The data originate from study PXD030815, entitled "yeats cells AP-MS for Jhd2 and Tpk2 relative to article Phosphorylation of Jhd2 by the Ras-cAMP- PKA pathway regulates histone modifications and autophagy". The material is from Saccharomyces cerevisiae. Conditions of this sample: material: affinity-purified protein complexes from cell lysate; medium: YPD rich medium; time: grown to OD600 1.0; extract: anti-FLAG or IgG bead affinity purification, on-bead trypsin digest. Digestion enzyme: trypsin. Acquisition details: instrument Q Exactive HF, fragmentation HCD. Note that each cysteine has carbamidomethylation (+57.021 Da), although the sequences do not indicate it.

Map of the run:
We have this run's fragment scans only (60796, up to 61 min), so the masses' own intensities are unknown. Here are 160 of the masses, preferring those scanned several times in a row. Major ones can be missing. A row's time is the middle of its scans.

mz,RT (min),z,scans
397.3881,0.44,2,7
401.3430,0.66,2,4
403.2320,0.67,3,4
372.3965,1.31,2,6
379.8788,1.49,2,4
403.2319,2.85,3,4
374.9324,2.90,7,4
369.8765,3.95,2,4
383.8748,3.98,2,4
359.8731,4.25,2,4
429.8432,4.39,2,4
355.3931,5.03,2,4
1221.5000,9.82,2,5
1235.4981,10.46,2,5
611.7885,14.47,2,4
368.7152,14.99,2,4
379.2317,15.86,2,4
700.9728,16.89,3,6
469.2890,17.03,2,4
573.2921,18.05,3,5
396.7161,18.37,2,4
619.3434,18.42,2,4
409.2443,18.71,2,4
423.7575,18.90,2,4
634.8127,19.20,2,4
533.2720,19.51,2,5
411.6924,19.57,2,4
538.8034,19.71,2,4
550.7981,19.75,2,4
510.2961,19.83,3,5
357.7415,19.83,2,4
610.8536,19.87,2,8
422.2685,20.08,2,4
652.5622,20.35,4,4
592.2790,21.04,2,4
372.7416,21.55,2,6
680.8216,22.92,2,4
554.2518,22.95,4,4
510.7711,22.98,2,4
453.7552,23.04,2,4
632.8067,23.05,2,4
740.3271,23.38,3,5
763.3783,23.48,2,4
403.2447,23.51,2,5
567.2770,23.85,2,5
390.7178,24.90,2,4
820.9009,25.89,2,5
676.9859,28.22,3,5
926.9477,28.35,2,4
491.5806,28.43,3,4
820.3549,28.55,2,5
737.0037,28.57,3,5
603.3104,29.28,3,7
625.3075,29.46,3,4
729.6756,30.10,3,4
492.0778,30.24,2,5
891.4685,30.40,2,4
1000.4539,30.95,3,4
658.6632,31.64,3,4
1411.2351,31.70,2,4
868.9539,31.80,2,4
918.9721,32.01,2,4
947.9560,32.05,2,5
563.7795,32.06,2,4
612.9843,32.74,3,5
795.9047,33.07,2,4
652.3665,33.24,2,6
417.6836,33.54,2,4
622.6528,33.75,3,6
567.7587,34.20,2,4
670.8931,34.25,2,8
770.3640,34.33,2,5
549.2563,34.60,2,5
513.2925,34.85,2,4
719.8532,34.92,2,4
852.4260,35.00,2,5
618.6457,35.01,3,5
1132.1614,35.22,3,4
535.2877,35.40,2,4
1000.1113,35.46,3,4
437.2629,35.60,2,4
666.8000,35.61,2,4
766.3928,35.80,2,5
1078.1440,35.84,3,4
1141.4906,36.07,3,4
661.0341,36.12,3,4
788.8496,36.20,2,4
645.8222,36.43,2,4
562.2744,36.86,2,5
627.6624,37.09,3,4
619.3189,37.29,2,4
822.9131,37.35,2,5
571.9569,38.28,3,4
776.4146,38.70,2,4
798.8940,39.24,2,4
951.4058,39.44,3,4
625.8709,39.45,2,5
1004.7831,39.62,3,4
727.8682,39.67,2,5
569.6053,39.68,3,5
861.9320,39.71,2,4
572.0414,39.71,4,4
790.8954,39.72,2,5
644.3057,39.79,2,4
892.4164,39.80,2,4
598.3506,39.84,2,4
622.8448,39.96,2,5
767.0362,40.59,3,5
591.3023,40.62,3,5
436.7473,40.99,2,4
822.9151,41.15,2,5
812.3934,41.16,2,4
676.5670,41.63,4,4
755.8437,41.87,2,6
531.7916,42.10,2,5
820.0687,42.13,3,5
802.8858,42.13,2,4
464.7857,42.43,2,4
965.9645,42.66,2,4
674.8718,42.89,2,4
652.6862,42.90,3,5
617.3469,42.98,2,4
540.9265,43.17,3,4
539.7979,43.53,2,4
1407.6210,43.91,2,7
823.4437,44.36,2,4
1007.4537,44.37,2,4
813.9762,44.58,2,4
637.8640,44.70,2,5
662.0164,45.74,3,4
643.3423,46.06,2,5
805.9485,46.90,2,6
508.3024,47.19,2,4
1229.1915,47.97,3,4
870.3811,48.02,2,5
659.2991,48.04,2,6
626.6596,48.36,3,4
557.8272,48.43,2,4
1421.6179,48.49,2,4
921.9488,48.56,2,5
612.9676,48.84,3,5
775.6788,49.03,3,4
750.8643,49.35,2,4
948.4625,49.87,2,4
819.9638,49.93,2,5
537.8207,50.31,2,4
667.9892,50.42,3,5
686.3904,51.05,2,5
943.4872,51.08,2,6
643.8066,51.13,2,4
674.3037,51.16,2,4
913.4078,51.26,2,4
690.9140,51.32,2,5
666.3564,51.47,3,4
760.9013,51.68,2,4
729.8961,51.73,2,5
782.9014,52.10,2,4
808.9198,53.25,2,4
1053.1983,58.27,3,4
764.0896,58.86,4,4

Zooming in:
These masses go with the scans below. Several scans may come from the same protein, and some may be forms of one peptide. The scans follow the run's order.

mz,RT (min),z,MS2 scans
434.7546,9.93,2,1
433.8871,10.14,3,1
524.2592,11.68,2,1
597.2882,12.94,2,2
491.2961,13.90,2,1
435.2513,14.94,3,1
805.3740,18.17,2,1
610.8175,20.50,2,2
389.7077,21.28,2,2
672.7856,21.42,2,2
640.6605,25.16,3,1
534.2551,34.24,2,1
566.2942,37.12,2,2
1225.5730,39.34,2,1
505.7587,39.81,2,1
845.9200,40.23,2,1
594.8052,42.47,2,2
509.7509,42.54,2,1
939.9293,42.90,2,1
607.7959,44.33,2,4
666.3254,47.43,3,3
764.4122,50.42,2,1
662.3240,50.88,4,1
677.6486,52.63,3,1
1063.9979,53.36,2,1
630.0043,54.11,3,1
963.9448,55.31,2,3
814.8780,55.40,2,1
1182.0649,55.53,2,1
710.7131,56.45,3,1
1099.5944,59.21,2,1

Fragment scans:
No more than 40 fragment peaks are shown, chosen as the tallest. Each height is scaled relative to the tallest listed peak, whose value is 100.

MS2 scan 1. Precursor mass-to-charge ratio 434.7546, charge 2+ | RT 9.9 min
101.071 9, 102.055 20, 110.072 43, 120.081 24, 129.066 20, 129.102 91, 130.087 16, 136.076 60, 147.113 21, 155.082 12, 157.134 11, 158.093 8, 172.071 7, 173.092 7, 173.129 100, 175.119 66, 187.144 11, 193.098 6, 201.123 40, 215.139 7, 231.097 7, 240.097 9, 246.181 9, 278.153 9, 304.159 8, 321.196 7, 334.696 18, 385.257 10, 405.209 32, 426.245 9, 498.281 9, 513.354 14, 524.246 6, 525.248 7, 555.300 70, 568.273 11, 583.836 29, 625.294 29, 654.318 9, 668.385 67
Fragment ions:
173.129,a(2)
555.300,y(5)
668.385,y(6)
175.119,y(1)
110.072,H immonium
201.123,b(2)
334.696,y(6)^2
278.153,y(5)^2
498.281,y(4)
426.245,precursor-NH3^2
158.093,y(1)-NH3
Match: SLLGSHVR
Posterior probability: 95%
From: V-type proton ATPase catalytic subunit A (VMA1, P17255)

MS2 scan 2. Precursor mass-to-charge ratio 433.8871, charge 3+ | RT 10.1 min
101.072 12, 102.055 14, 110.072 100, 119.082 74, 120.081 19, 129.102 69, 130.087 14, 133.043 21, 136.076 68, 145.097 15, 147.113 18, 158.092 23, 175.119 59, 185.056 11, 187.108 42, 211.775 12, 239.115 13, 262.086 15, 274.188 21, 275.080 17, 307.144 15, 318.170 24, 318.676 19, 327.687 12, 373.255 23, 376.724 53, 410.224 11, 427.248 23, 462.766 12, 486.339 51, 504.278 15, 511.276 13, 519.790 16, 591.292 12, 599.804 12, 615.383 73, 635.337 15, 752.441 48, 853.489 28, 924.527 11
Fragment ions:
110.072,H immonium
615.383,y(5)
175.119,y(1)
376.724,y(6)^2
486.339,y(4)
752.441,y(6)
853.489,y(7)
158.092,y(1)-NH3
427.248,y(7)^2
373.255,y(3)
133.043,C(cam) immonium
274.188,y(2)
275.080,int CN
519.790,y(9)^2
262.086,b(2)
102.055,E immonium
239.115,int TH
511.276,y(9)-NH3^2
599.804,y(10)^2
591.292,y(10)-NH3^2
462.766,y(8)^2
924.527,y(8)
Match: TCNATHELVVR
Posterior probability: 99%
From: V-type proton ATPase catalytic subunit A (VMA1, P17255)

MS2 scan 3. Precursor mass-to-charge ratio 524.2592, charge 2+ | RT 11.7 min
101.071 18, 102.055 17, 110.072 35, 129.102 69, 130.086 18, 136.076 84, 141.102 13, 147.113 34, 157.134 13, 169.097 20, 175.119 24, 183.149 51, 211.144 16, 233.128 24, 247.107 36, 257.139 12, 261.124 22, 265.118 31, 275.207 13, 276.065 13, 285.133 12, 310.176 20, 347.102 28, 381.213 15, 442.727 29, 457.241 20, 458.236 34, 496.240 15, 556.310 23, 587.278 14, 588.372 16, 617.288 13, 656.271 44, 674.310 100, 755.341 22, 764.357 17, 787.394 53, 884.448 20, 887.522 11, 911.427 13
Fragment ions:
674.310,y(6)
136.076,Y immonium
787.394,y(7)
458.236,y(4)
442.727,y(8)^2
175.119,y(1)
233.128,a(2)
261.124,b(2)
884.448,y(8)
102.055,E immonium
587.278,y(5)
Match: YPISEGPER
Posterior probability: 99%
From: V-type proton ATPase catalytic subunit A (VMA1, P17255)

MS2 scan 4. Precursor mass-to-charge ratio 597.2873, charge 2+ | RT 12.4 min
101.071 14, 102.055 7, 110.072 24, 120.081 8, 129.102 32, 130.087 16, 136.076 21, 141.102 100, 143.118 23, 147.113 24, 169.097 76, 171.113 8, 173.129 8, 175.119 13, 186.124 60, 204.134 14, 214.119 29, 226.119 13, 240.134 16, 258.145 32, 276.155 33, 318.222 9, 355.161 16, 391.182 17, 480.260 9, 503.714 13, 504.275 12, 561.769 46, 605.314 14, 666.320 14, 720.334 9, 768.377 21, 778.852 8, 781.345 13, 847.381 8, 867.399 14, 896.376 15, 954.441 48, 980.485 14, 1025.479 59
Fragment ions:
141.102,a(2)
169.097,b(2)
1025.479,y(9)
954.441,y(8)
561.769,y(10)^2
276.155,y(2)
129.102,y(1)-H2O
258.145,y(2)-H2O
147.113,y(1)
768.377,y(6)
136.076,Y immonium
391.182,y(3)
355.161,int PAGE
130.087,y(1)-NH3
240.134,b(3)
605.314,y(5)
226.119,int PAG
102.055,E immonium
Match: APAGEYTLDEK
Posterior probability: 99%
From: V-type proton ATPase catalytic subunit A (VMA1, P17255)

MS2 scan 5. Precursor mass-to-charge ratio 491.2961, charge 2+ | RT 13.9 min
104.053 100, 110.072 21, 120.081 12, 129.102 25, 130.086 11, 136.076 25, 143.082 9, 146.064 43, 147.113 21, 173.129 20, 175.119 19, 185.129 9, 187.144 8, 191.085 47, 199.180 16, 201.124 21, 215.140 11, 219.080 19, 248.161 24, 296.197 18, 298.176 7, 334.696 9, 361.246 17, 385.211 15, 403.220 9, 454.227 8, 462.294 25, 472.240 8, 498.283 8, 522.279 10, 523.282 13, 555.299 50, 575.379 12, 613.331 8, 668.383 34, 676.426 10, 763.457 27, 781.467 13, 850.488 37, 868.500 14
Relative to scan 1, the neutral mass is about 113.08 Da heavier. Recurring here: scan 1's y(1), y(4), y(5), y(6) and y(6)^2.
Fragment ions:
555.299,y(5)
850.488,y(8)-H2O
668.383,y(6)
763.457,y(7)-H2O
201.124,b(2)
110.072,H immonium
173.129,a(2)
175.119,y(1)
296.197,b(3)-H2O
868.500,y(8)
781.467,y(7)
334.696,y(6)^2
498.283,y(4)
Match: LSLLGSHVR
Posterior probability: 99%
From: V-type proton ATPase catalytic subunit A (VMA1, P17255)

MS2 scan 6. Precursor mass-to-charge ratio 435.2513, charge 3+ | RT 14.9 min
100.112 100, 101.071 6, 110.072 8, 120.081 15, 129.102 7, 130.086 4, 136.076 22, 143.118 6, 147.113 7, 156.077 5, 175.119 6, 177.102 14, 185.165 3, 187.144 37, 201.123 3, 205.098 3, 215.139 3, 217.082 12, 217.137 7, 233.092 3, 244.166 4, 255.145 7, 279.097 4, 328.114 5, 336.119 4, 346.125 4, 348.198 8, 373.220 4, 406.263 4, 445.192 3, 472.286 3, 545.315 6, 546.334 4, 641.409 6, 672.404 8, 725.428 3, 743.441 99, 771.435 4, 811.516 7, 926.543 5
Fragment ions:
187.144,a(2)
136.076,Y immonium
129.102,y(1)-H2O
811.516,y(7)
147.113,y(1)
641.409,y(5)
101.071,Q immonium
926.543,y(8)
130.086,y(1)-NH3
336.119,int YDG
406.263,y(7)^2
215.139,b(2)
Match: TIYDGIQRPLK
Posterior probability: 90%
From: V-type proton ATPase catalytic subunit A (VMA1, P17255)

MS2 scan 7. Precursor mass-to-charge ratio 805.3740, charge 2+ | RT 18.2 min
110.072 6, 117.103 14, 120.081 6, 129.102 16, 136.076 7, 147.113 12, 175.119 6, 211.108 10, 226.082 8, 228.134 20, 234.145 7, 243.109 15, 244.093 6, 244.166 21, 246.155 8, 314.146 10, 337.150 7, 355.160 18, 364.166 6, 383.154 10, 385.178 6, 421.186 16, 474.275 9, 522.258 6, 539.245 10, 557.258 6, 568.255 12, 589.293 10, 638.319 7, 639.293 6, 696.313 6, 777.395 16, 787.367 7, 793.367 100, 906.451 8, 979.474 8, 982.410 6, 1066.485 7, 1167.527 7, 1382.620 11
Fragment ions:
793.367,y(8)
228.134,b(2)
421.186,y(4)
129.102,y(1)-H2O
243.109,int QGG
568.255,y(5)
147.113,y(1)
1382.620,y(14)
211.108,b(2)-NH3
906.451,y(9)
1167.527,y(11)
1066.485,y(10)
696.313,y(7)
120.081,F immonium
364.166,y(3)
639.293,y(6)
Match: VQGGTTCIPGAFGCGK
Posterior probability: 99%
From: V-type proton ATPase catalytic subunit A (VMA1, P17255)

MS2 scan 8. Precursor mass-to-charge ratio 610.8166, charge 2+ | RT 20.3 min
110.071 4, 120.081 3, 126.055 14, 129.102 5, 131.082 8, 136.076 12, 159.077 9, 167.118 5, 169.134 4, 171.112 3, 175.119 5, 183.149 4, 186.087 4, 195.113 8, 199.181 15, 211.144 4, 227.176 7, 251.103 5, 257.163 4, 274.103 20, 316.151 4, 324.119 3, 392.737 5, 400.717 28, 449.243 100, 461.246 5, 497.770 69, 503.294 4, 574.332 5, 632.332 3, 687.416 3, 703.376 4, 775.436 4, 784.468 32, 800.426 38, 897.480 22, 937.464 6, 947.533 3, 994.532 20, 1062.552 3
Fragment ions:
784.468,y(7)
274.103,b(3)
136.076,Y immonium
159.077,b(2)
131.082,a(2)
461.246,y(4)
392.737,y(7)^2
574.332,y(5)
175.119,y(1)
687.416,y(6)
947.533,y(8)
1062.552,y(9)
Match: SADYPLLTGQR
Posterior probability: 99%
From: V-type proton ATPase catalytic subunit A (VMA1, P17255)

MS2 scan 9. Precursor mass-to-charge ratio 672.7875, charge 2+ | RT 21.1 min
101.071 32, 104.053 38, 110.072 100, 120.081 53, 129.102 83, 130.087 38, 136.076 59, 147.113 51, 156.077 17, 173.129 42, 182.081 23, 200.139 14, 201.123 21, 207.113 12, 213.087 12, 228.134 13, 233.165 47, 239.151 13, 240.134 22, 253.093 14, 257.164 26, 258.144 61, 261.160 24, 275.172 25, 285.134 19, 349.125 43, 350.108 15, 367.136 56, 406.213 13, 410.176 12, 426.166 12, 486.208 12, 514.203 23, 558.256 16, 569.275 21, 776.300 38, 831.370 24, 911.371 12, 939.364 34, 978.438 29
Fragment ions:
110.072,H immonium
129.102,y(1)-H2O
258.144,y(2)-NH3
136.076,Y immonium
367.136,b(3)
120.081,F immonium
147.113,y(1)
349.125,b(3)-H2O
104.053,M immonium
130.087,y(1)-NH3
776.300,b(6)
939.364,b(7)
101.071,Q immonium
978.438,y(7)
275.172,y(2)
831.370,y(6)
514.203,b(4)
569.275,y(4)
285.134,int HF
558.256,y(8)^2
350.108,b(3)-NH3
253.093,int DH
406.213,y(3)
426.166,int FDY
911.371,a(7)
486.208,a(4)
Match: NDHFFDYMQK
Posterior probability: 99%
From: V-type proton ATPase catalytic subunit A (VMA1, P17255)

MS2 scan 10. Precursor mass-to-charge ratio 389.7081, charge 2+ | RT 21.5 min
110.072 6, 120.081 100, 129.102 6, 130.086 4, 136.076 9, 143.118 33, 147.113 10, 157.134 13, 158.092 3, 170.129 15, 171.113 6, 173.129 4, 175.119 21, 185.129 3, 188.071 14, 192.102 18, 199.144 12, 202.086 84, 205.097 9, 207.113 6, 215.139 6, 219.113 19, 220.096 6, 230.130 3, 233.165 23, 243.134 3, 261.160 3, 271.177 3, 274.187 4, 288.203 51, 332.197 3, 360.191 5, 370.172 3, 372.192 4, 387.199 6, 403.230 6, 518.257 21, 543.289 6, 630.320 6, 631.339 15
Fragment ions:
120.081,F immonium
233.165,a(2)
518.257,b(5)
631.339,y(6)
147.113,y(1)
129.102,y(1)-H2O
130.086,y(1)-NH3
261.160,b(2)
332.197,y(3)
Match: FLGEANK
Posterior probability: 65%
From: Serine/threonine-protein kinase KIN2 (KIN2, P13186), if the peptide is right

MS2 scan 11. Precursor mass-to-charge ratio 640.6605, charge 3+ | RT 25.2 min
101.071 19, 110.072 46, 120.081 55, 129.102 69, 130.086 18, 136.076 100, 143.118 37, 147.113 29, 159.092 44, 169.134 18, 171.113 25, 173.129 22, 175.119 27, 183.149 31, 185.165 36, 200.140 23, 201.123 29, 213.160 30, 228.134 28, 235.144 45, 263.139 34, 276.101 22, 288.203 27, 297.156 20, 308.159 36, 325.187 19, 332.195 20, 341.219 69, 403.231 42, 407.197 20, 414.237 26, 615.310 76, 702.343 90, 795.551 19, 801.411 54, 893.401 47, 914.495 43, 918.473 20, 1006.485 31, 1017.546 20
Fragment ions:
702.343,y(8)
615.310,y(7)
129.102,y(1)-H2O
120.081,F immonium
801.411,y(9)
893.401,b(8)
914.495,y(10)
403.231,y(5)
308.159,y(7)^2
1006.485,b(9)
147.113,y(1)
201.123,y(2)-NH3
200.140,y(2)-H2O
332.195,y(4)
130.086,y(1)-NH3
Match: TKTDFDNAILVSPDAGGAK
Posterior probability: 90%
From: Ribose-phosphate pyrophosphokinase 4 (PRS4, P38063)

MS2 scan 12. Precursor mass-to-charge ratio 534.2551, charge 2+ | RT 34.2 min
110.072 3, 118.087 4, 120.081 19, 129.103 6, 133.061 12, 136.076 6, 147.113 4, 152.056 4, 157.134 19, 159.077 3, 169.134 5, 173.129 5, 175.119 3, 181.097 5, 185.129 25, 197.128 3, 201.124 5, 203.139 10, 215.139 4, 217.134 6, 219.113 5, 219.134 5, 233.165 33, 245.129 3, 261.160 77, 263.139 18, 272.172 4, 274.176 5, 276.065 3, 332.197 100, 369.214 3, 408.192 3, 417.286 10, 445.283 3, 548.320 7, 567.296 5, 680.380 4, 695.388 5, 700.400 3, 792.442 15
Fragment ions:
120.081,F immonium
792.442,y(6)
548.320,y(4)
136.076,Y immonium
695.388,y(5)
272.172,y(2)
276.065,b(2)
175.119,y(1)
Match: DCPFYIPR
Posterior probability: 90%
From: tRNA (uracil-O(2)-)-methyltransferase (TRM44, Q02648)

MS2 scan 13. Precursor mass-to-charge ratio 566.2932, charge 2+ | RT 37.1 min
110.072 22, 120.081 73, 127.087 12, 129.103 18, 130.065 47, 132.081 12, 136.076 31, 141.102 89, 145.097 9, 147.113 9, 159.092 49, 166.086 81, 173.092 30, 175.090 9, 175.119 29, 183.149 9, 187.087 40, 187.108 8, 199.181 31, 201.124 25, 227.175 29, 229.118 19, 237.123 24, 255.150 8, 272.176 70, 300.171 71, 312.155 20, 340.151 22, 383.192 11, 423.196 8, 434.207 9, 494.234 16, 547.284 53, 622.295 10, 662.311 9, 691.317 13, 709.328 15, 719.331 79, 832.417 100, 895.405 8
Fragment ions:
832.417,y(8)
719.331,y(7)
300.171,b(2)
272.176,a(2)
547.284,y(5)
159.092,W immonium
175.119,y(1)
662.311,y(6)
Match: LWIGDGLSDR
Posterior probability: 99%
From: V-type proton ATPase catalytic subunit A (VMA1, P17255)

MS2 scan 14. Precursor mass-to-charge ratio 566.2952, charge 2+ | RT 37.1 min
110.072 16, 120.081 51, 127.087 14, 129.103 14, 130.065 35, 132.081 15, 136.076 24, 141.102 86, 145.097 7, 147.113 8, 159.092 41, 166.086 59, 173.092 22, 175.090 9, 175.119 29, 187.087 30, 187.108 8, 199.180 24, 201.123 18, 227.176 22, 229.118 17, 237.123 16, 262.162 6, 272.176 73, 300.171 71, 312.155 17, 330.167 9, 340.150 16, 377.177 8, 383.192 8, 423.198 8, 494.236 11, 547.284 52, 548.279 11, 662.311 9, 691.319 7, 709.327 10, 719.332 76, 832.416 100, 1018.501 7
The same precursor as scan 13 and at about the same time. Shared peaks include scan 13's b(2), y(1), y(5), y(6), y(7) and y(8).
Fragment ions:
832.416,y(8)
719.332,y(7)
272.176,a(2)
300.171,b(2)
547.284,y(5)
159.092,W immonium
175.119,y(1)
201.123,int LS
662.311,y(6)
377.177,y(3)
1018.501,y(9)
Match: LWIGDGLSDR
Posterior probability: 99%
From: V-type proton ATPase catalytic subunit A (VMA1, P17255)

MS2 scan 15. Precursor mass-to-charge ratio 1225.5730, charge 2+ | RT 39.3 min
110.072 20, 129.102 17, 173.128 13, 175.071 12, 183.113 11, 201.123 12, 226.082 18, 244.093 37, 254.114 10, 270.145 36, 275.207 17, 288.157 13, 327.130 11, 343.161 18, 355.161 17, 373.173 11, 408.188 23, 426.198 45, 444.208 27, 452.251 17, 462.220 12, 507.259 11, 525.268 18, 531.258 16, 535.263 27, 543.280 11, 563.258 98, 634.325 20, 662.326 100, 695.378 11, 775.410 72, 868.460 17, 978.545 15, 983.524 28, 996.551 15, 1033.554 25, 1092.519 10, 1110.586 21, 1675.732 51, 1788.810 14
Fragment ions:
662.326,b(6)
563.258,b(5)
775.410,b(7)
1675.732,y(14)
426.198,b(4)
244.093,int EN
444.208,int LENS
535.263,a(5)
408.188,b(4)-H2O
110.072,H immonium
226.082,int EN-H2O
129.102,y(1)-H2O
1788.810,y(15)
Match: (-17.03)-QSNLHVIPEDLENSEQTEQEK
Posterior probability: 60%
From: S-adenosylmethionine permease SAM3 (SAM3, Q08986), if the peptide is right

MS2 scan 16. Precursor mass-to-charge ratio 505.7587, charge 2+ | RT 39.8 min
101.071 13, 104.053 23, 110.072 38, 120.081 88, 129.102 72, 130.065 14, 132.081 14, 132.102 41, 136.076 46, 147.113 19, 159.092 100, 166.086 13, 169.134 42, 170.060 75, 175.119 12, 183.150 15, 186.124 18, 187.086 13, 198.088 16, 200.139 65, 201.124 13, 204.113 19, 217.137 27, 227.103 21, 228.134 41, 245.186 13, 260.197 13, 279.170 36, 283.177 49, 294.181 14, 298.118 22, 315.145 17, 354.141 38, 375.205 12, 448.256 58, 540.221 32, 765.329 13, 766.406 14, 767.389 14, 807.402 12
Fragment ions:
159.092,W immonium
120.081,F immonium
448.256,y(4)
283.177,int PGK
298.118,b(2)-NH3
315.145,b(2)
294.181,y(2)
166.086,y(1)
101.071,Q immonium
807.402,y(7)-NH3
Match: WQFTPGKF
Posterior probability: 80%
From: V-type proton ATPase catalytic subunit A (VMA1, P17255), if the peptide is right

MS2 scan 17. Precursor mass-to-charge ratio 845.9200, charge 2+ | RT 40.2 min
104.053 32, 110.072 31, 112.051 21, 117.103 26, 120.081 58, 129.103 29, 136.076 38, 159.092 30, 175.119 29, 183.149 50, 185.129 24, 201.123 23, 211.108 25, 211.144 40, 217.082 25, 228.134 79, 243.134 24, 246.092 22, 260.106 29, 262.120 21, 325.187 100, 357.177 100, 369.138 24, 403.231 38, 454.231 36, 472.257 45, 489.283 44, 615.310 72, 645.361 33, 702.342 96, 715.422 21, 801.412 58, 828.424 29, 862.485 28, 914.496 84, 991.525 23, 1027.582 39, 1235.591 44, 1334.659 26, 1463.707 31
Compared with scan 11, this peptide measures about 229.13 Da lighter. Shared peaks include that scan's y(5), y(7), y(8), y(9) and y(10).
Fragment ions:
702.342,y(8)
914.496,y(10)
615.310,y(7)
801.412,y(9)
120.081,F immonium
1027.582,y(11)
403.231,y(5)
129.103,y(1)-H2O
217.082,b(2)
201.123,y(2)-NH3
Match: TDFDNAILVSPDAGGAK
Posterior probability: 90%
From: Ribose-phosphate pyrophosphokinase 4 (PRS4, P38063)

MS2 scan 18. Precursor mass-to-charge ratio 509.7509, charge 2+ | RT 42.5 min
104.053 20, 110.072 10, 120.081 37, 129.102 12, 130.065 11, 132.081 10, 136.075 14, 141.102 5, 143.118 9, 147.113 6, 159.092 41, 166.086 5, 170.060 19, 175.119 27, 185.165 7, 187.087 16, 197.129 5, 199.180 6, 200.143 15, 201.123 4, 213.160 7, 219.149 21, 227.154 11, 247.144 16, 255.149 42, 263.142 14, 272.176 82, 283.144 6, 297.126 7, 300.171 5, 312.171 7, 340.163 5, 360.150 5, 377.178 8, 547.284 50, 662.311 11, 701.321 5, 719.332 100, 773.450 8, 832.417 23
Compared with scan 13, the neutral mass is about 113.08 Da lighter. Shared peaks include that scan's y(1), y(5), y(6), y(7) and y(8).
Fragment ions:
719.332,y(7)
272.176,a(2)
547.284,y(5)
159.092,W immonium
175.119,y(1)
832.417,y(8)
662.311,y(6)
377.178,y(3)
300.171,b(2)
360.150,y(3)-NH3
701.321,y(7)-H2O
201.123,int LS
Match: WIGDGLSDR
Posterior probability: 99%
From: V-type proton ATPase catalytic subunit A (VMA1, P17255)

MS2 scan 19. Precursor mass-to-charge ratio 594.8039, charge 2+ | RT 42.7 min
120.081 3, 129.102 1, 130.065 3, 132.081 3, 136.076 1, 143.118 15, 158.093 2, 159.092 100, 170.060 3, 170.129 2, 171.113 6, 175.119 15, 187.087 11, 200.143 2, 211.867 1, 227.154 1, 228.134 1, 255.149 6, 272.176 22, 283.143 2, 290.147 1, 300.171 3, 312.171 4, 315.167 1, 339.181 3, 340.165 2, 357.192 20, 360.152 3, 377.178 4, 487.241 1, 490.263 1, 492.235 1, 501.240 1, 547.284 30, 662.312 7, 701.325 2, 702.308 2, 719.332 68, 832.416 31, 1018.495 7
Against scan 14, the neutral mass is about 57.02 Da heavier. Recurring here: that scan's y(1), y(3), y(5), y(6), y(7), y(8) and y(9). Moved by the same mass: scan 14's b(2) to 357.192 (b(3) here).
Fragment ions:
159.092,W immonium
719.332,y(7)
832.416,y(8)
547.284,y(5)
272.176,int LW-CO
357.192,b(3)
175.119,y(1)
143.118,a(2)
662.312,y(6)
1018.495,y(9)
171.113,b(2)
377.178,y(3)
360.152,y(3)-NH3
300.171,int LW
339.181,b(3)-H2O
702.308,y(7)-NH3
701.325,y(7)-H2O
158.093,y(1)-NH3
490.263,y(4)
501.240,y(9)-NH3^2
290.147,y(2)
Match: GLWIGDGLSDR
Posterior probability: 99%
From: V-type proton ATPase catalytic subunit A (VMA1, P17255)

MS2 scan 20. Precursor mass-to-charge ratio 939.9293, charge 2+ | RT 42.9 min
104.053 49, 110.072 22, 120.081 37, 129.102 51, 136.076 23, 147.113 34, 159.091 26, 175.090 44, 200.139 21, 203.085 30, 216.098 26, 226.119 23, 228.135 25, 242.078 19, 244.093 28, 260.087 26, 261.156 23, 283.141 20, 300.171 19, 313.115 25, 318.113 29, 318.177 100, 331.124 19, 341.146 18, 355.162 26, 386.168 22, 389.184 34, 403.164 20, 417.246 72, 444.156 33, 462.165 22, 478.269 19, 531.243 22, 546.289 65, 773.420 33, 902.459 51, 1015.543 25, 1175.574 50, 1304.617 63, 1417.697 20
Fragment ions:
318.177,y(3)
417.246,y(4)
546.289,y(5)
1304.617,y(11)
129.102,y(1)-H2O
902.459,y(8)
1175.574,y(10)
104.053,M immonium
175.090,a(2)
147.113,y(1)
773.420,y(7)
444.156,b(5)-H2O
203.085,b(2)
318.113,b(3)
244.093,int EN
216.098,int EN-CO
260.087,int DGS
228.135,int NI
1015.543,y(9)
261.156,y(2)
462.165,b(5)
200.139,int NI-CO
403.164,int IEC
1417.697,y(12)
242.078,int DGS-H2O
331.124,int ADGS
Match: MADGSIECIENIEVGNK
Posterior probability: 99%
From: V-type proton ATPase catalytic subunit A (VMA1, P17255)

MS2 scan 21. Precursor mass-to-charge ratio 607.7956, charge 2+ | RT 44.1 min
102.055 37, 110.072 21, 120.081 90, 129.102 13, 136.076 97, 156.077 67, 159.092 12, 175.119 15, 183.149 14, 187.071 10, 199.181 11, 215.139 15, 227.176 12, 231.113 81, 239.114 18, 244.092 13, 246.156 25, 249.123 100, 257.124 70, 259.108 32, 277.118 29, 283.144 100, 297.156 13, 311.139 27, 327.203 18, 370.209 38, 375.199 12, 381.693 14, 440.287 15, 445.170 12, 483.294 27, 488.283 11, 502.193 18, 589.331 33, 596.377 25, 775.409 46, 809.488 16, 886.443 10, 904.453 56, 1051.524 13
Fragment ions:
283.144,a(2)
249.123,int FE-CO
136.076,Y immonium
120.081,F immonium
904.453,y(7)
775.409,y(6)
102.055,E immonium
589.331,y(5)
259.108,int FE-H2O
277.118,int FE
311.139,b(2)
246.156,y(2)
215.139,int TI
175.119,y(1)
1051.524,y(8)
159.092,W immonium
375.199,y(3)
488.283,y(4)
886.443,y(7)-H2O
Match: YFEWTIEAR
Posterior probability: 99%
From: V-type proton ATPase catalytic subunit A (VMA1, P17255)

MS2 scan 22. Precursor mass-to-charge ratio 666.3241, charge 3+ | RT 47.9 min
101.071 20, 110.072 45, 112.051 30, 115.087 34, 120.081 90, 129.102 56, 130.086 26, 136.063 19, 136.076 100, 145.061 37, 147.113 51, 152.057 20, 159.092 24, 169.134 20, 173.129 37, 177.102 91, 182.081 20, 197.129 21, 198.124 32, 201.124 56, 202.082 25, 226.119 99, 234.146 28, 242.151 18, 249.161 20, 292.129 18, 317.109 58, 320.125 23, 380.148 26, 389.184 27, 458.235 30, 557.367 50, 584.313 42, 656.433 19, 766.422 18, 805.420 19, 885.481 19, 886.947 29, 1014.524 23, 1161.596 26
Fragment ions:
136.076,Y immonium
177.102,y(3)-H2O^2
120.081,F immonium
317.109,b(4)
201.124,int SL
129.102,y(1)-H2O
147.113,y(1)
110.072,H immonium
173.129,int SL-CO
145.061,b(2)
458.235,y(4)
1161.596,y(10)
130.086,y(1)-NH3
202.082,b(3)
1014.524,y(9)
885.481,y(8)
Match: SGGDIYGSVFENSLISSHK
Posterior probability: 90%
From: V-type proton ATPase catalytic subunit A (VMA1, P17255)

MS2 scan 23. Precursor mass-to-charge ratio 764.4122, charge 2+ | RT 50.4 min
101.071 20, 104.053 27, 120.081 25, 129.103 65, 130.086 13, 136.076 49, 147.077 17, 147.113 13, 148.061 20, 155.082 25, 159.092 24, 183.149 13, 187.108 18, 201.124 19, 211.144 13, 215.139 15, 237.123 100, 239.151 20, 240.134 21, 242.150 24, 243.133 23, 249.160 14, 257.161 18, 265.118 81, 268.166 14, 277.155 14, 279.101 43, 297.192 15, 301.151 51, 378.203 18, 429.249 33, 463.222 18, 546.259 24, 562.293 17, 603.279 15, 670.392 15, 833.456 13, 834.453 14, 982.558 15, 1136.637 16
Fragment ions:
279.101,y(2)
104.053,M immonium
546.259,y(5)
148.061,y(1)
1136.637,b(12)
603.279,y(6)
982.558,b(10)
Match: TGKPLSVELGPGLME
Posterior probability: 70%
From: V-type proton ATPase catalytic subunit A (VMA1, P17255), if the peptide is right

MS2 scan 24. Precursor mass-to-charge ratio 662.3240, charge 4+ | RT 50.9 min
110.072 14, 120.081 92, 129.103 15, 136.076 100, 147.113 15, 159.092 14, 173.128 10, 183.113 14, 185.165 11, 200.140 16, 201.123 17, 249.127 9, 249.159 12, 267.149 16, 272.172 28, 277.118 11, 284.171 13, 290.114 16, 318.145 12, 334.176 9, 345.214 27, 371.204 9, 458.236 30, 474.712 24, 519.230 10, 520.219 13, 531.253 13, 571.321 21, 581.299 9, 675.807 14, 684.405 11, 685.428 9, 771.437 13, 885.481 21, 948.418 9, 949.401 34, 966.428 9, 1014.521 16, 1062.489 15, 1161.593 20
Against scan 22, this peptide measures about 649.32 Da heavier. Shared peaks include scan 22's y(1), y(4), y(8), y(9) and y(10). Shifted by that mass: that scan's b(4) to 966.428 (b(10) here).
Fragment ions:
136.076,Y immonium
120.081,F immonium
949.401,b(10)-NH3
458.236,y(4)
474.712,b(10)-H2O^2
571.321,y(5)
885.481,y(8)
1161.593,y(10)
201.123,int IS
200.140,a(2)
1014.521,y(9)
267.149,b(3)-H2O
129.103,y(1)-H2O
1062.489,b(11)-NH3
147.113,y(1)
110.072,H immonium
183.113,int IS-H2O
520.219,b(5)-NH3
531.253,b(11)-H2O^2
284.171,y(2)
771.437,y(7)
277.118,int FE
684.405,y(6)
519.230,b(5)-H2O
173.128,int IS-CO
371.204,y(3)
966.428,b(10)
581.299,y(10)^2
334.176,int IYG
948.418,b(10)-H2O
Match: QVGDHISGGDIYGSVFENSLISSHK
Posterior probability: 90%
From: V-type proton ATPase catalytic subunit A (VMA1, P17255)

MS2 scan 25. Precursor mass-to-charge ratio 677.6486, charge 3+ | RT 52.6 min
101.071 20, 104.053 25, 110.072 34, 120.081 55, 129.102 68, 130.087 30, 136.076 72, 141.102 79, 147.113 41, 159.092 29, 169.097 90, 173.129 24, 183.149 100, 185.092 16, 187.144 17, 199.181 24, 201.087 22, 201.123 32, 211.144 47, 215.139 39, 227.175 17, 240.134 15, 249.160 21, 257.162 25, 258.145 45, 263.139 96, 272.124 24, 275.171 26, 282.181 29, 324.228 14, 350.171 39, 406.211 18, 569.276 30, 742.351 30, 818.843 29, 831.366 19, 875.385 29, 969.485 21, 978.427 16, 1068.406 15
Compared with scan 9, this peptide measures about 686.36 Da heavier. Recurring here: that scan's y(1), y(2), y(3), y(4) and y(6).
Fragment ions:
183.149,int PI-CO
169.097,b(2)
141.102,a(2)
136.076,Y immonium
129.102,y(1)-H2O
120.081,F immonium
211.144,int PI
258.145,y(2)-NH3
147.113,y(1)
110.072,H immonium
130.087,y(1)-NH3
569.276,y(4)
875.385,y(13)^2
818.843,y(12)^2
282.181,b(3)
275.171,y(2)
104.053,M immonium
257.162,y(2)-H2O
199.181,int IL-CO
101.071,Q immonium
831.366,y(6)
406.211,y(3)
227.175,int IL
324.228,int PIL
Match: APILYENDHFFDYMQK
Posterior probability: 99%
From: V-type proton ATPase catalytic subunit A (VMA1, P17255)

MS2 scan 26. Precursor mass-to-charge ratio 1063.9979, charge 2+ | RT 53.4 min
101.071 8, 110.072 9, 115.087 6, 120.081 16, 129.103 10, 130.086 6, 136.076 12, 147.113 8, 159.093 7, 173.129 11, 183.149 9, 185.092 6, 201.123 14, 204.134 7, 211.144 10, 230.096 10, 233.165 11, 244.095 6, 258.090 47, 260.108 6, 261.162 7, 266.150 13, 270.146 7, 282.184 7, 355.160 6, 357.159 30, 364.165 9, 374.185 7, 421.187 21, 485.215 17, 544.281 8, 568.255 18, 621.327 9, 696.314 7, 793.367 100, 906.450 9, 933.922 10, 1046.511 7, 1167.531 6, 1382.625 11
Compared with scan 7, this peptide measures about 517.25 Da heavier. The peaks in common include that scan's y(3), y(4), y(5), y(7), y(8), y(9), y(11) and y(14).
Fragment ions:
793.367,y(8)
258.090,int PC
357.159,int PCV
421.187,y(4)
568.255,y(5)
485.215,int PCVQ
120.081,F immonium
233.165,a(2)
1382.625,y(14)
933.922,y(18)^2
230.096,int PC-CO
129.103,y(1)-H2O
211.144,int IP
364.165,y(3)
906.450,y(9)
183.149,int IP-CO
147.113,y(1)
101.071,Q immonium
261.162,b(2)
696.314,y(7)
204.134,y(2)
130.086,y(1)-NH3
260.108,int CV
1167.531,y(11)
Match: LFPCVQGGTTCIPGAFGCGK
Posterior probability: 99%
From: V-type proton ATPase catalytic subunit A (VMA1, P17255)

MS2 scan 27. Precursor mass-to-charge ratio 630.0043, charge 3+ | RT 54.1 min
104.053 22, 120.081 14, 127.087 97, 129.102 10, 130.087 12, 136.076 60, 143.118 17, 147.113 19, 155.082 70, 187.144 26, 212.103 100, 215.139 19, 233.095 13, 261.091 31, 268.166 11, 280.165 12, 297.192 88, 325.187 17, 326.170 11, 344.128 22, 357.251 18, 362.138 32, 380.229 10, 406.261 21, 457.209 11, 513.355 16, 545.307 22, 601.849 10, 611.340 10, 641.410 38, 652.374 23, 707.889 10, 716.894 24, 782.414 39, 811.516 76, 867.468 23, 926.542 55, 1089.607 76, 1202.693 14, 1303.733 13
Against scan 6, the neutral mass is about 584.26 Da heavier. Recurring here: scan 6's y(1), y(5), y(7), y(7)^2 and y(8).
Fragment ions:
212.103,b(3)
127.087,a(2)
297.192,a(4)
1089.607,y(9)
811.516,y(7)
155.082,b(2)
136.076,Y immonium
926.542,y(8)
782.414,y(13)^2
641.410,y(5)
362.138,int MET
261.091,int ME
187.144,int TI-CO
716.894,y(12)^2
867.468,y(15)^2
652.374,y(11)^2
344.128,int MET-H2O
545.307,y(9)^2
104.053,M immonium
406.261,y(7)^2
215.139,int TI
147.113,y(1)
357.251,y(3)
325.187,b(4)
513.355,y(4)
1202.693,y(10)
1303.733,y(11)
233.095,int ME-CO
130.087,y(1)-NH3
268.166,int PGL
129.102,y(1)-H2O
601.849,y(10)^2
707.889,y(12)-H2O^2
Match: GPGLMETIYDGIQRPLK
Posterior probability: 99%
From: V-type proton ATPase catalytic subunit A (VMA1, P17255)

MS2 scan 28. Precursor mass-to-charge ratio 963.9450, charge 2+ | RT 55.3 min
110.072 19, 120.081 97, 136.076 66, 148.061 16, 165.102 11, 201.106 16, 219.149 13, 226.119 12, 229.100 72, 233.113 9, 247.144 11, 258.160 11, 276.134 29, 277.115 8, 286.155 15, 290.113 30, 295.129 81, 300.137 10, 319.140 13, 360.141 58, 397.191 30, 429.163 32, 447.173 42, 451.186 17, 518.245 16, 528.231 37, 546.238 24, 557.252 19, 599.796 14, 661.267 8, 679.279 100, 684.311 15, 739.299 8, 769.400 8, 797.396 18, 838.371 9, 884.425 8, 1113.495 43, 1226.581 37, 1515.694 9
Fragment ions:
120.081,F immonium
295.129,y(2)
136.076,Y immonium
1113.495,b(11)
1226.581,b(12)
276.134,b(2)
557.252,b(11)^2
110.072,H immonium
797.396,b(7)
148.061,y(1)
684.311,b(6)
219.149,int VF-CO
247.144,int VF
1515.694,b(15)-H2O
277.115,y(2)-H2O
769.400,a(7)
884.425,b(8)
Match: FQVGDHISGGDIYGSVFE
Posterior probability: 90%
From: V-type proton ATPase catalytic subunit A (VMA1, P17255)

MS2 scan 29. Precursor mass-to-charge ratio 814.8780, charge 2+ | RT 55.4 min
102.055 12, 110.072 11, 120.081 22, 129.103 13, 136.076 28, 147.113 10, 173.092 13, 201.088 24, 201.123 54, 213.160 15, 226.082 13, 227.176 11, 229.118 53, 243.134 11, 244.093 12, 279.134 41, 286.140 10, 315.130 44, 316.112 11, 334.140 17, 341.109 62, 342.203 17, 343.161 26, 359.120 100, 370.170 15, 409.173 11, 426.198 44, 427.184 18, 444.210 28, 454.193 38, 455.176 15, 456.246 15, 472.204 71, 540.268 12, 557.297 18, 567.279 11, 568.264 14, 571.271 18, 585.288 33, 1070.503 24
Fragment ions:
315.130,b(3)
136.076,Y immonium
1070.503,y(9)
201.088,b(2)
129.103,y(1)-H2O
173.092,a(2)
102.055,E immonium
147.113,y(1)
Match: AENMIGCAMYELVK
Posterior probability: 50%
From: V-type proton ATPase catalytic subunit A (VMA1, P17255), if the peptide is right

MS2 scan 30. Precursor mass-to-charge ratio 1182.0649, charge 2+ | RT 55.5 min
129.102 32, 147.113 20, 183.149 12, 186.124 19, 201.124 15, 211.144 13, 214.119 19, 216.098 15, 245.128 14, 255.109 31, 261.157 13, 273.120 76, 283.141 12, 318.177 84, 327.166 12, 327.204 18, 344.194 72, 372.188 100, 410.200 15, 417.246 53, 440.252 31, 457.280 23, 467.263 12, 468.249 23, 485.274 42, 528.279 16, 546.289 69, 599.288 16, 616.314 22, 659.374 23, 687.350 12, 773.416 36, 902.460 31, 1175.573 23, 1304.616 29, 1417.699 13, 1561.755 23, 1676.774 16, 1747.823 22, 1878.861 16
Compared with scan 20, the neutral mass is about 484.27 Da heavier. Shared peaks include that scan's y(3), y(4), y(5), y(7), y(8), y(10), y(11) and y(12). Moved by the same mass: that scan's b(2) to 687.350 (b(7) here).
Fragment ions:
372.188,b(4)
318.177,y(3)
273.120,b(3)
344.194,a(4)
546.289,y(5)
417.246,y(4)
485.274,b(5)
773.416,y(7)
129.102,y(1)-H2O
255.109,b(3)-H2O
902.460,y(8)
1304.616,y(11)
457.280,a(5)
659.374,y(6)
1561.755,y(14)
468.249,b(5)-NH3
1175.573,y(10)
1747.823,y(16)
616.314,b(6)
147.113,y(1)
214.119,int NV
186.124,int NV-CO
327.204,int NVL
528.279,y(5)-H2O
1676.774,y(15)
599.288,b(6)-NH3
1878.861,y(17)
201.124,int SI
216.098,int TN
245.128,a(3)
1417.699,y(12)
261.157,y(2)
687.350,b(7)
467.263,b(5)-H2O
Match: GTNVLMADGSIECIENIEVGNK
Posterior probability: 99%
From: V-type proton ATPase catalytic subunit A (VMA1, P17255)

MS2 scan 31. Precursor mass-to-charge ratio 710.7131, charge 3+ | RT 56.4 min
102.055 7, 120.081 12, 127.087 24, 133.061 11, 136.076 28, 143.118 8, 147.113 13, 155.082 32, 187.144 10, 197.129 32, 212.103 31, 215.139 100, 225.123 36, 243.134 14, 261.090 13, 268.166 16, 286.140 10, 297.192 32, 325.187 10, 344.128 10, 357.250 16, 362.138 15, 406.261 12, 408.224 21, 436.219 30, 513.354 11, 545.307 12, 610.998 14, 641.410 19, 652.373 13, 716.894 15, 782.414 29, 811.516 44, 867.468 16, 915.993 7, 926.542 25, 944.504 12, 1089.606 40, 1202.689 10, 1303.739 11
Relative to scan 27, the neutral mass is about 242.13 Da heavier. Recurring here: scan 27's y(9), y(9)^2, y(10), y(11), y(11)^2, y(12)^2, y(13)^2 and y(15)^2.
Fragment ions:
215.139,a(2)
811.516,y(7)
1089.606,y(9)
225.123,b(2)-H2O
155.082,int GP
212.103,int GPG
436.219,b(5)-H2O
782.414,y(13)^2
136.076,Y immonium
926.542,y(8)
127.087,int GP-CO
641.410,y(5)
867.468,y(15)^2
268.166,int LGP
357.250,y(3)
362.138,int MET
716.894,y(12)^2
243.134,b(2)
610.998,y(16)^3
261.090,int ME
652.373,y(11)^2
147.113,y(1)
406.261,y(7)^2
944.504,y(17)^2
545.307,y(9)^2
513.354,y(4)
1303.739,y(11)
325.187,int LGPG
344.128,int MET-H2O
1202.689,y(10)
286.140,int DGI
102.055,a(1)
915.993,y(16)^2
Match: ELGPGLMETIYDGIQRPLK
Posterior probability: 99%
From: V-type proton ATPase catalytic subunit A (VMA1, P17255)

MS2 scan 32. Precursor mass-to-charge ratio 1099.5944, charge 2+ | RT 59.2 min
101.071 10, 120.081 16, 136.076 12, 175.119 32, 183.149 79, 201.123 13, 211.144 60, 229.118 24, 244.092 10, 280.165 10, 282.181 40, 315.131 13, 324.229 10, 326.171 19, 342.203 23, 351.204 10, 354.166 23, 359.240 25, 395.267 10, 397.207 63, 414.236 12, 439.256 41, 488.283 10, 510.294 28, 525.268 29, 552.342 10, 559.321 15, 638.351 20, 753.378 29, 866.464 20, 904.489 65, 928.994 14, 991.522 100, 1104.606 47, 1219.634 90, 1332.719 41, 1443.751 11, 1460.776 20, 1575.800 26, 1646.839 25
Fragment ions:
991.522,y(9)
1219.634,y(11)
183.149,int LP-CO
904.489,y(8)
397.207,int PIAD
211.144,int LP
1104.606,y(10)
439.256,b(4)
1332.719,y(12)
282.181,int PIA
175.119,y(1)
525.268,int PIADQ
1575.800,y(14)
1646.839,y(15)
359.240,y(3)
229.118,b(2)
342.203,b(3)
638.351,int PIADQI
866.464,b(8)
1460.776,y(13)
326.171,int DLP
120.081,F immonium
559.321,y(5)
928.994,y(17)^2
201.123,a(2)
315.131,int ADQ
1443.751,y(13)-NH3
552.342,b(5)
395.267,int LPIA
488.283,y(4)
324.229,int LPI
101.071,Q immonium
244.092,int DQ
Match: LDLPIADQIDISPTFAEAIR
Posterior probability: 90%
From: Ribose-phosphate pyrophosphokinase 4 (PRS4, P38063)

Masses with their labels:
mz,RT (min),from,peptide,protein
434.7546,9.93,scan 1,SLLGSHVR,VMA1
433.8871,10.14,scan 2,TCNATHELVVR,VMA1
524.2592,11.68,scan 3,YPISEGPER,VMA1
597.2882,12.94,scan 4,APAGEYTLDEK,VMA1
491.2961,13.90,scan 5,LSLLGSHVR,VMA1
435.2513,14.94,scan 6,TIYDGIQRPLK,VMA1
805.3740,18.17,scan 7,VQGGTTCIPGAFGCGK,VMA1
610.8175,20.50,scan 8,SADYPLLTGQR,VMA1
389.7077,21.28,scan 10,FLGEANK (uncertain),"KIN2, if the peptide is right"
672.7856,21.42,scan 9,NDHFFDYMQK,VMA1
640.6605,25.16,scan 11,TKTDFDNAILVSPDAGGAK,PRS4
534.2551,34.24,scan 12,DCPFYIPR,TRM44
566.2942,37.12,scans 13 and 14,LWIGDGLSDR,VMA1
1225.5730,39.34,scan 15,(-17.03)-QSNLHVIPEDLENSEQTEQEK (uncertain),"SAM3, if the peptide is right"
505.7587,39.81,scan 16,WQFTPGKF (uncertain),"VMA1, if the peptide is right"
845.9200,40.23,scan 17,TDFDNAILVSPDAGGAK,PRS4
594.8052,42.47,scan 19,GLWIGDGLSDR,VMA1
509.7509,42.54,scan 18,WIGDGLSDR,VMA1
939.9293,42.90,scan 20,MADGSIECIENIEVGNK,VMA1
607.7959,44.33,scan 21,YFEWTIEAR,VMA1
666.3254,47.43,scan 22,SGGDIYGSVFENSLISSHK,VMA1
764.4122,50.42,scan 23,TGKPLSVELGPGLME (uncertain),"VMA1, if the peptide is right"
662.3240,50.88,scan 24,QVGDHISGGDIYGSVFENSLISSHK,VMA1
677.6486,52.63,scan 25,APILYENDHFFDYMQK,VMA1
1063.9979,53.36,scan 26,LFPCVQGGTTCIPGAFGCGK,VMA1
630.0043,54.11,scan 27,GPGLMETIYDGIQRPLK,VMA1
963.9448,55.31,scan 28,FQVGDHISGGDIYGSVFE,VMA1
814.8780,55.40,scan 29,AENMIGCAMYELVK (only a guess),"VMA1, if the peptide is right"
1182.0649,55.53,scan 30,GTNVLMADGSIECIENIEVGNK,VMA1
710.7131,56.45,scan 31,ELGPGLMETIYDGIQRPLK,VMA1
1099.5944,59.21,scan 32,LDLPIADQIDISPTFAEAIR,PRS4

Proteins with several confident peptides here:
- Scans 1, 2, 3, 4, 5, 6, 7, 8, 9, 13, 14, 18, 19, 20, 21, 22, 24, 25, 26, 27, 28, 30 and 31: 22 peptides of V-type proton ATPase catalytic subunit A (VMA1, P17255). These scans cover residues 96-114, 147-172, 187-197, 229-239, 244-263, 288-309, 357-367, 413-421, 437-445, 447-455, 463-478 and 496-506 of its 1071 residues. Scans 16, 23 and 29 may belong here too.
- Scans 11, 17 and 32: 3 peptides of Ribose-phosphate pyrophosphokinase 4 (PRS4, P38063). These scans cover residues 169-187 and 290-309 of its 326 residues.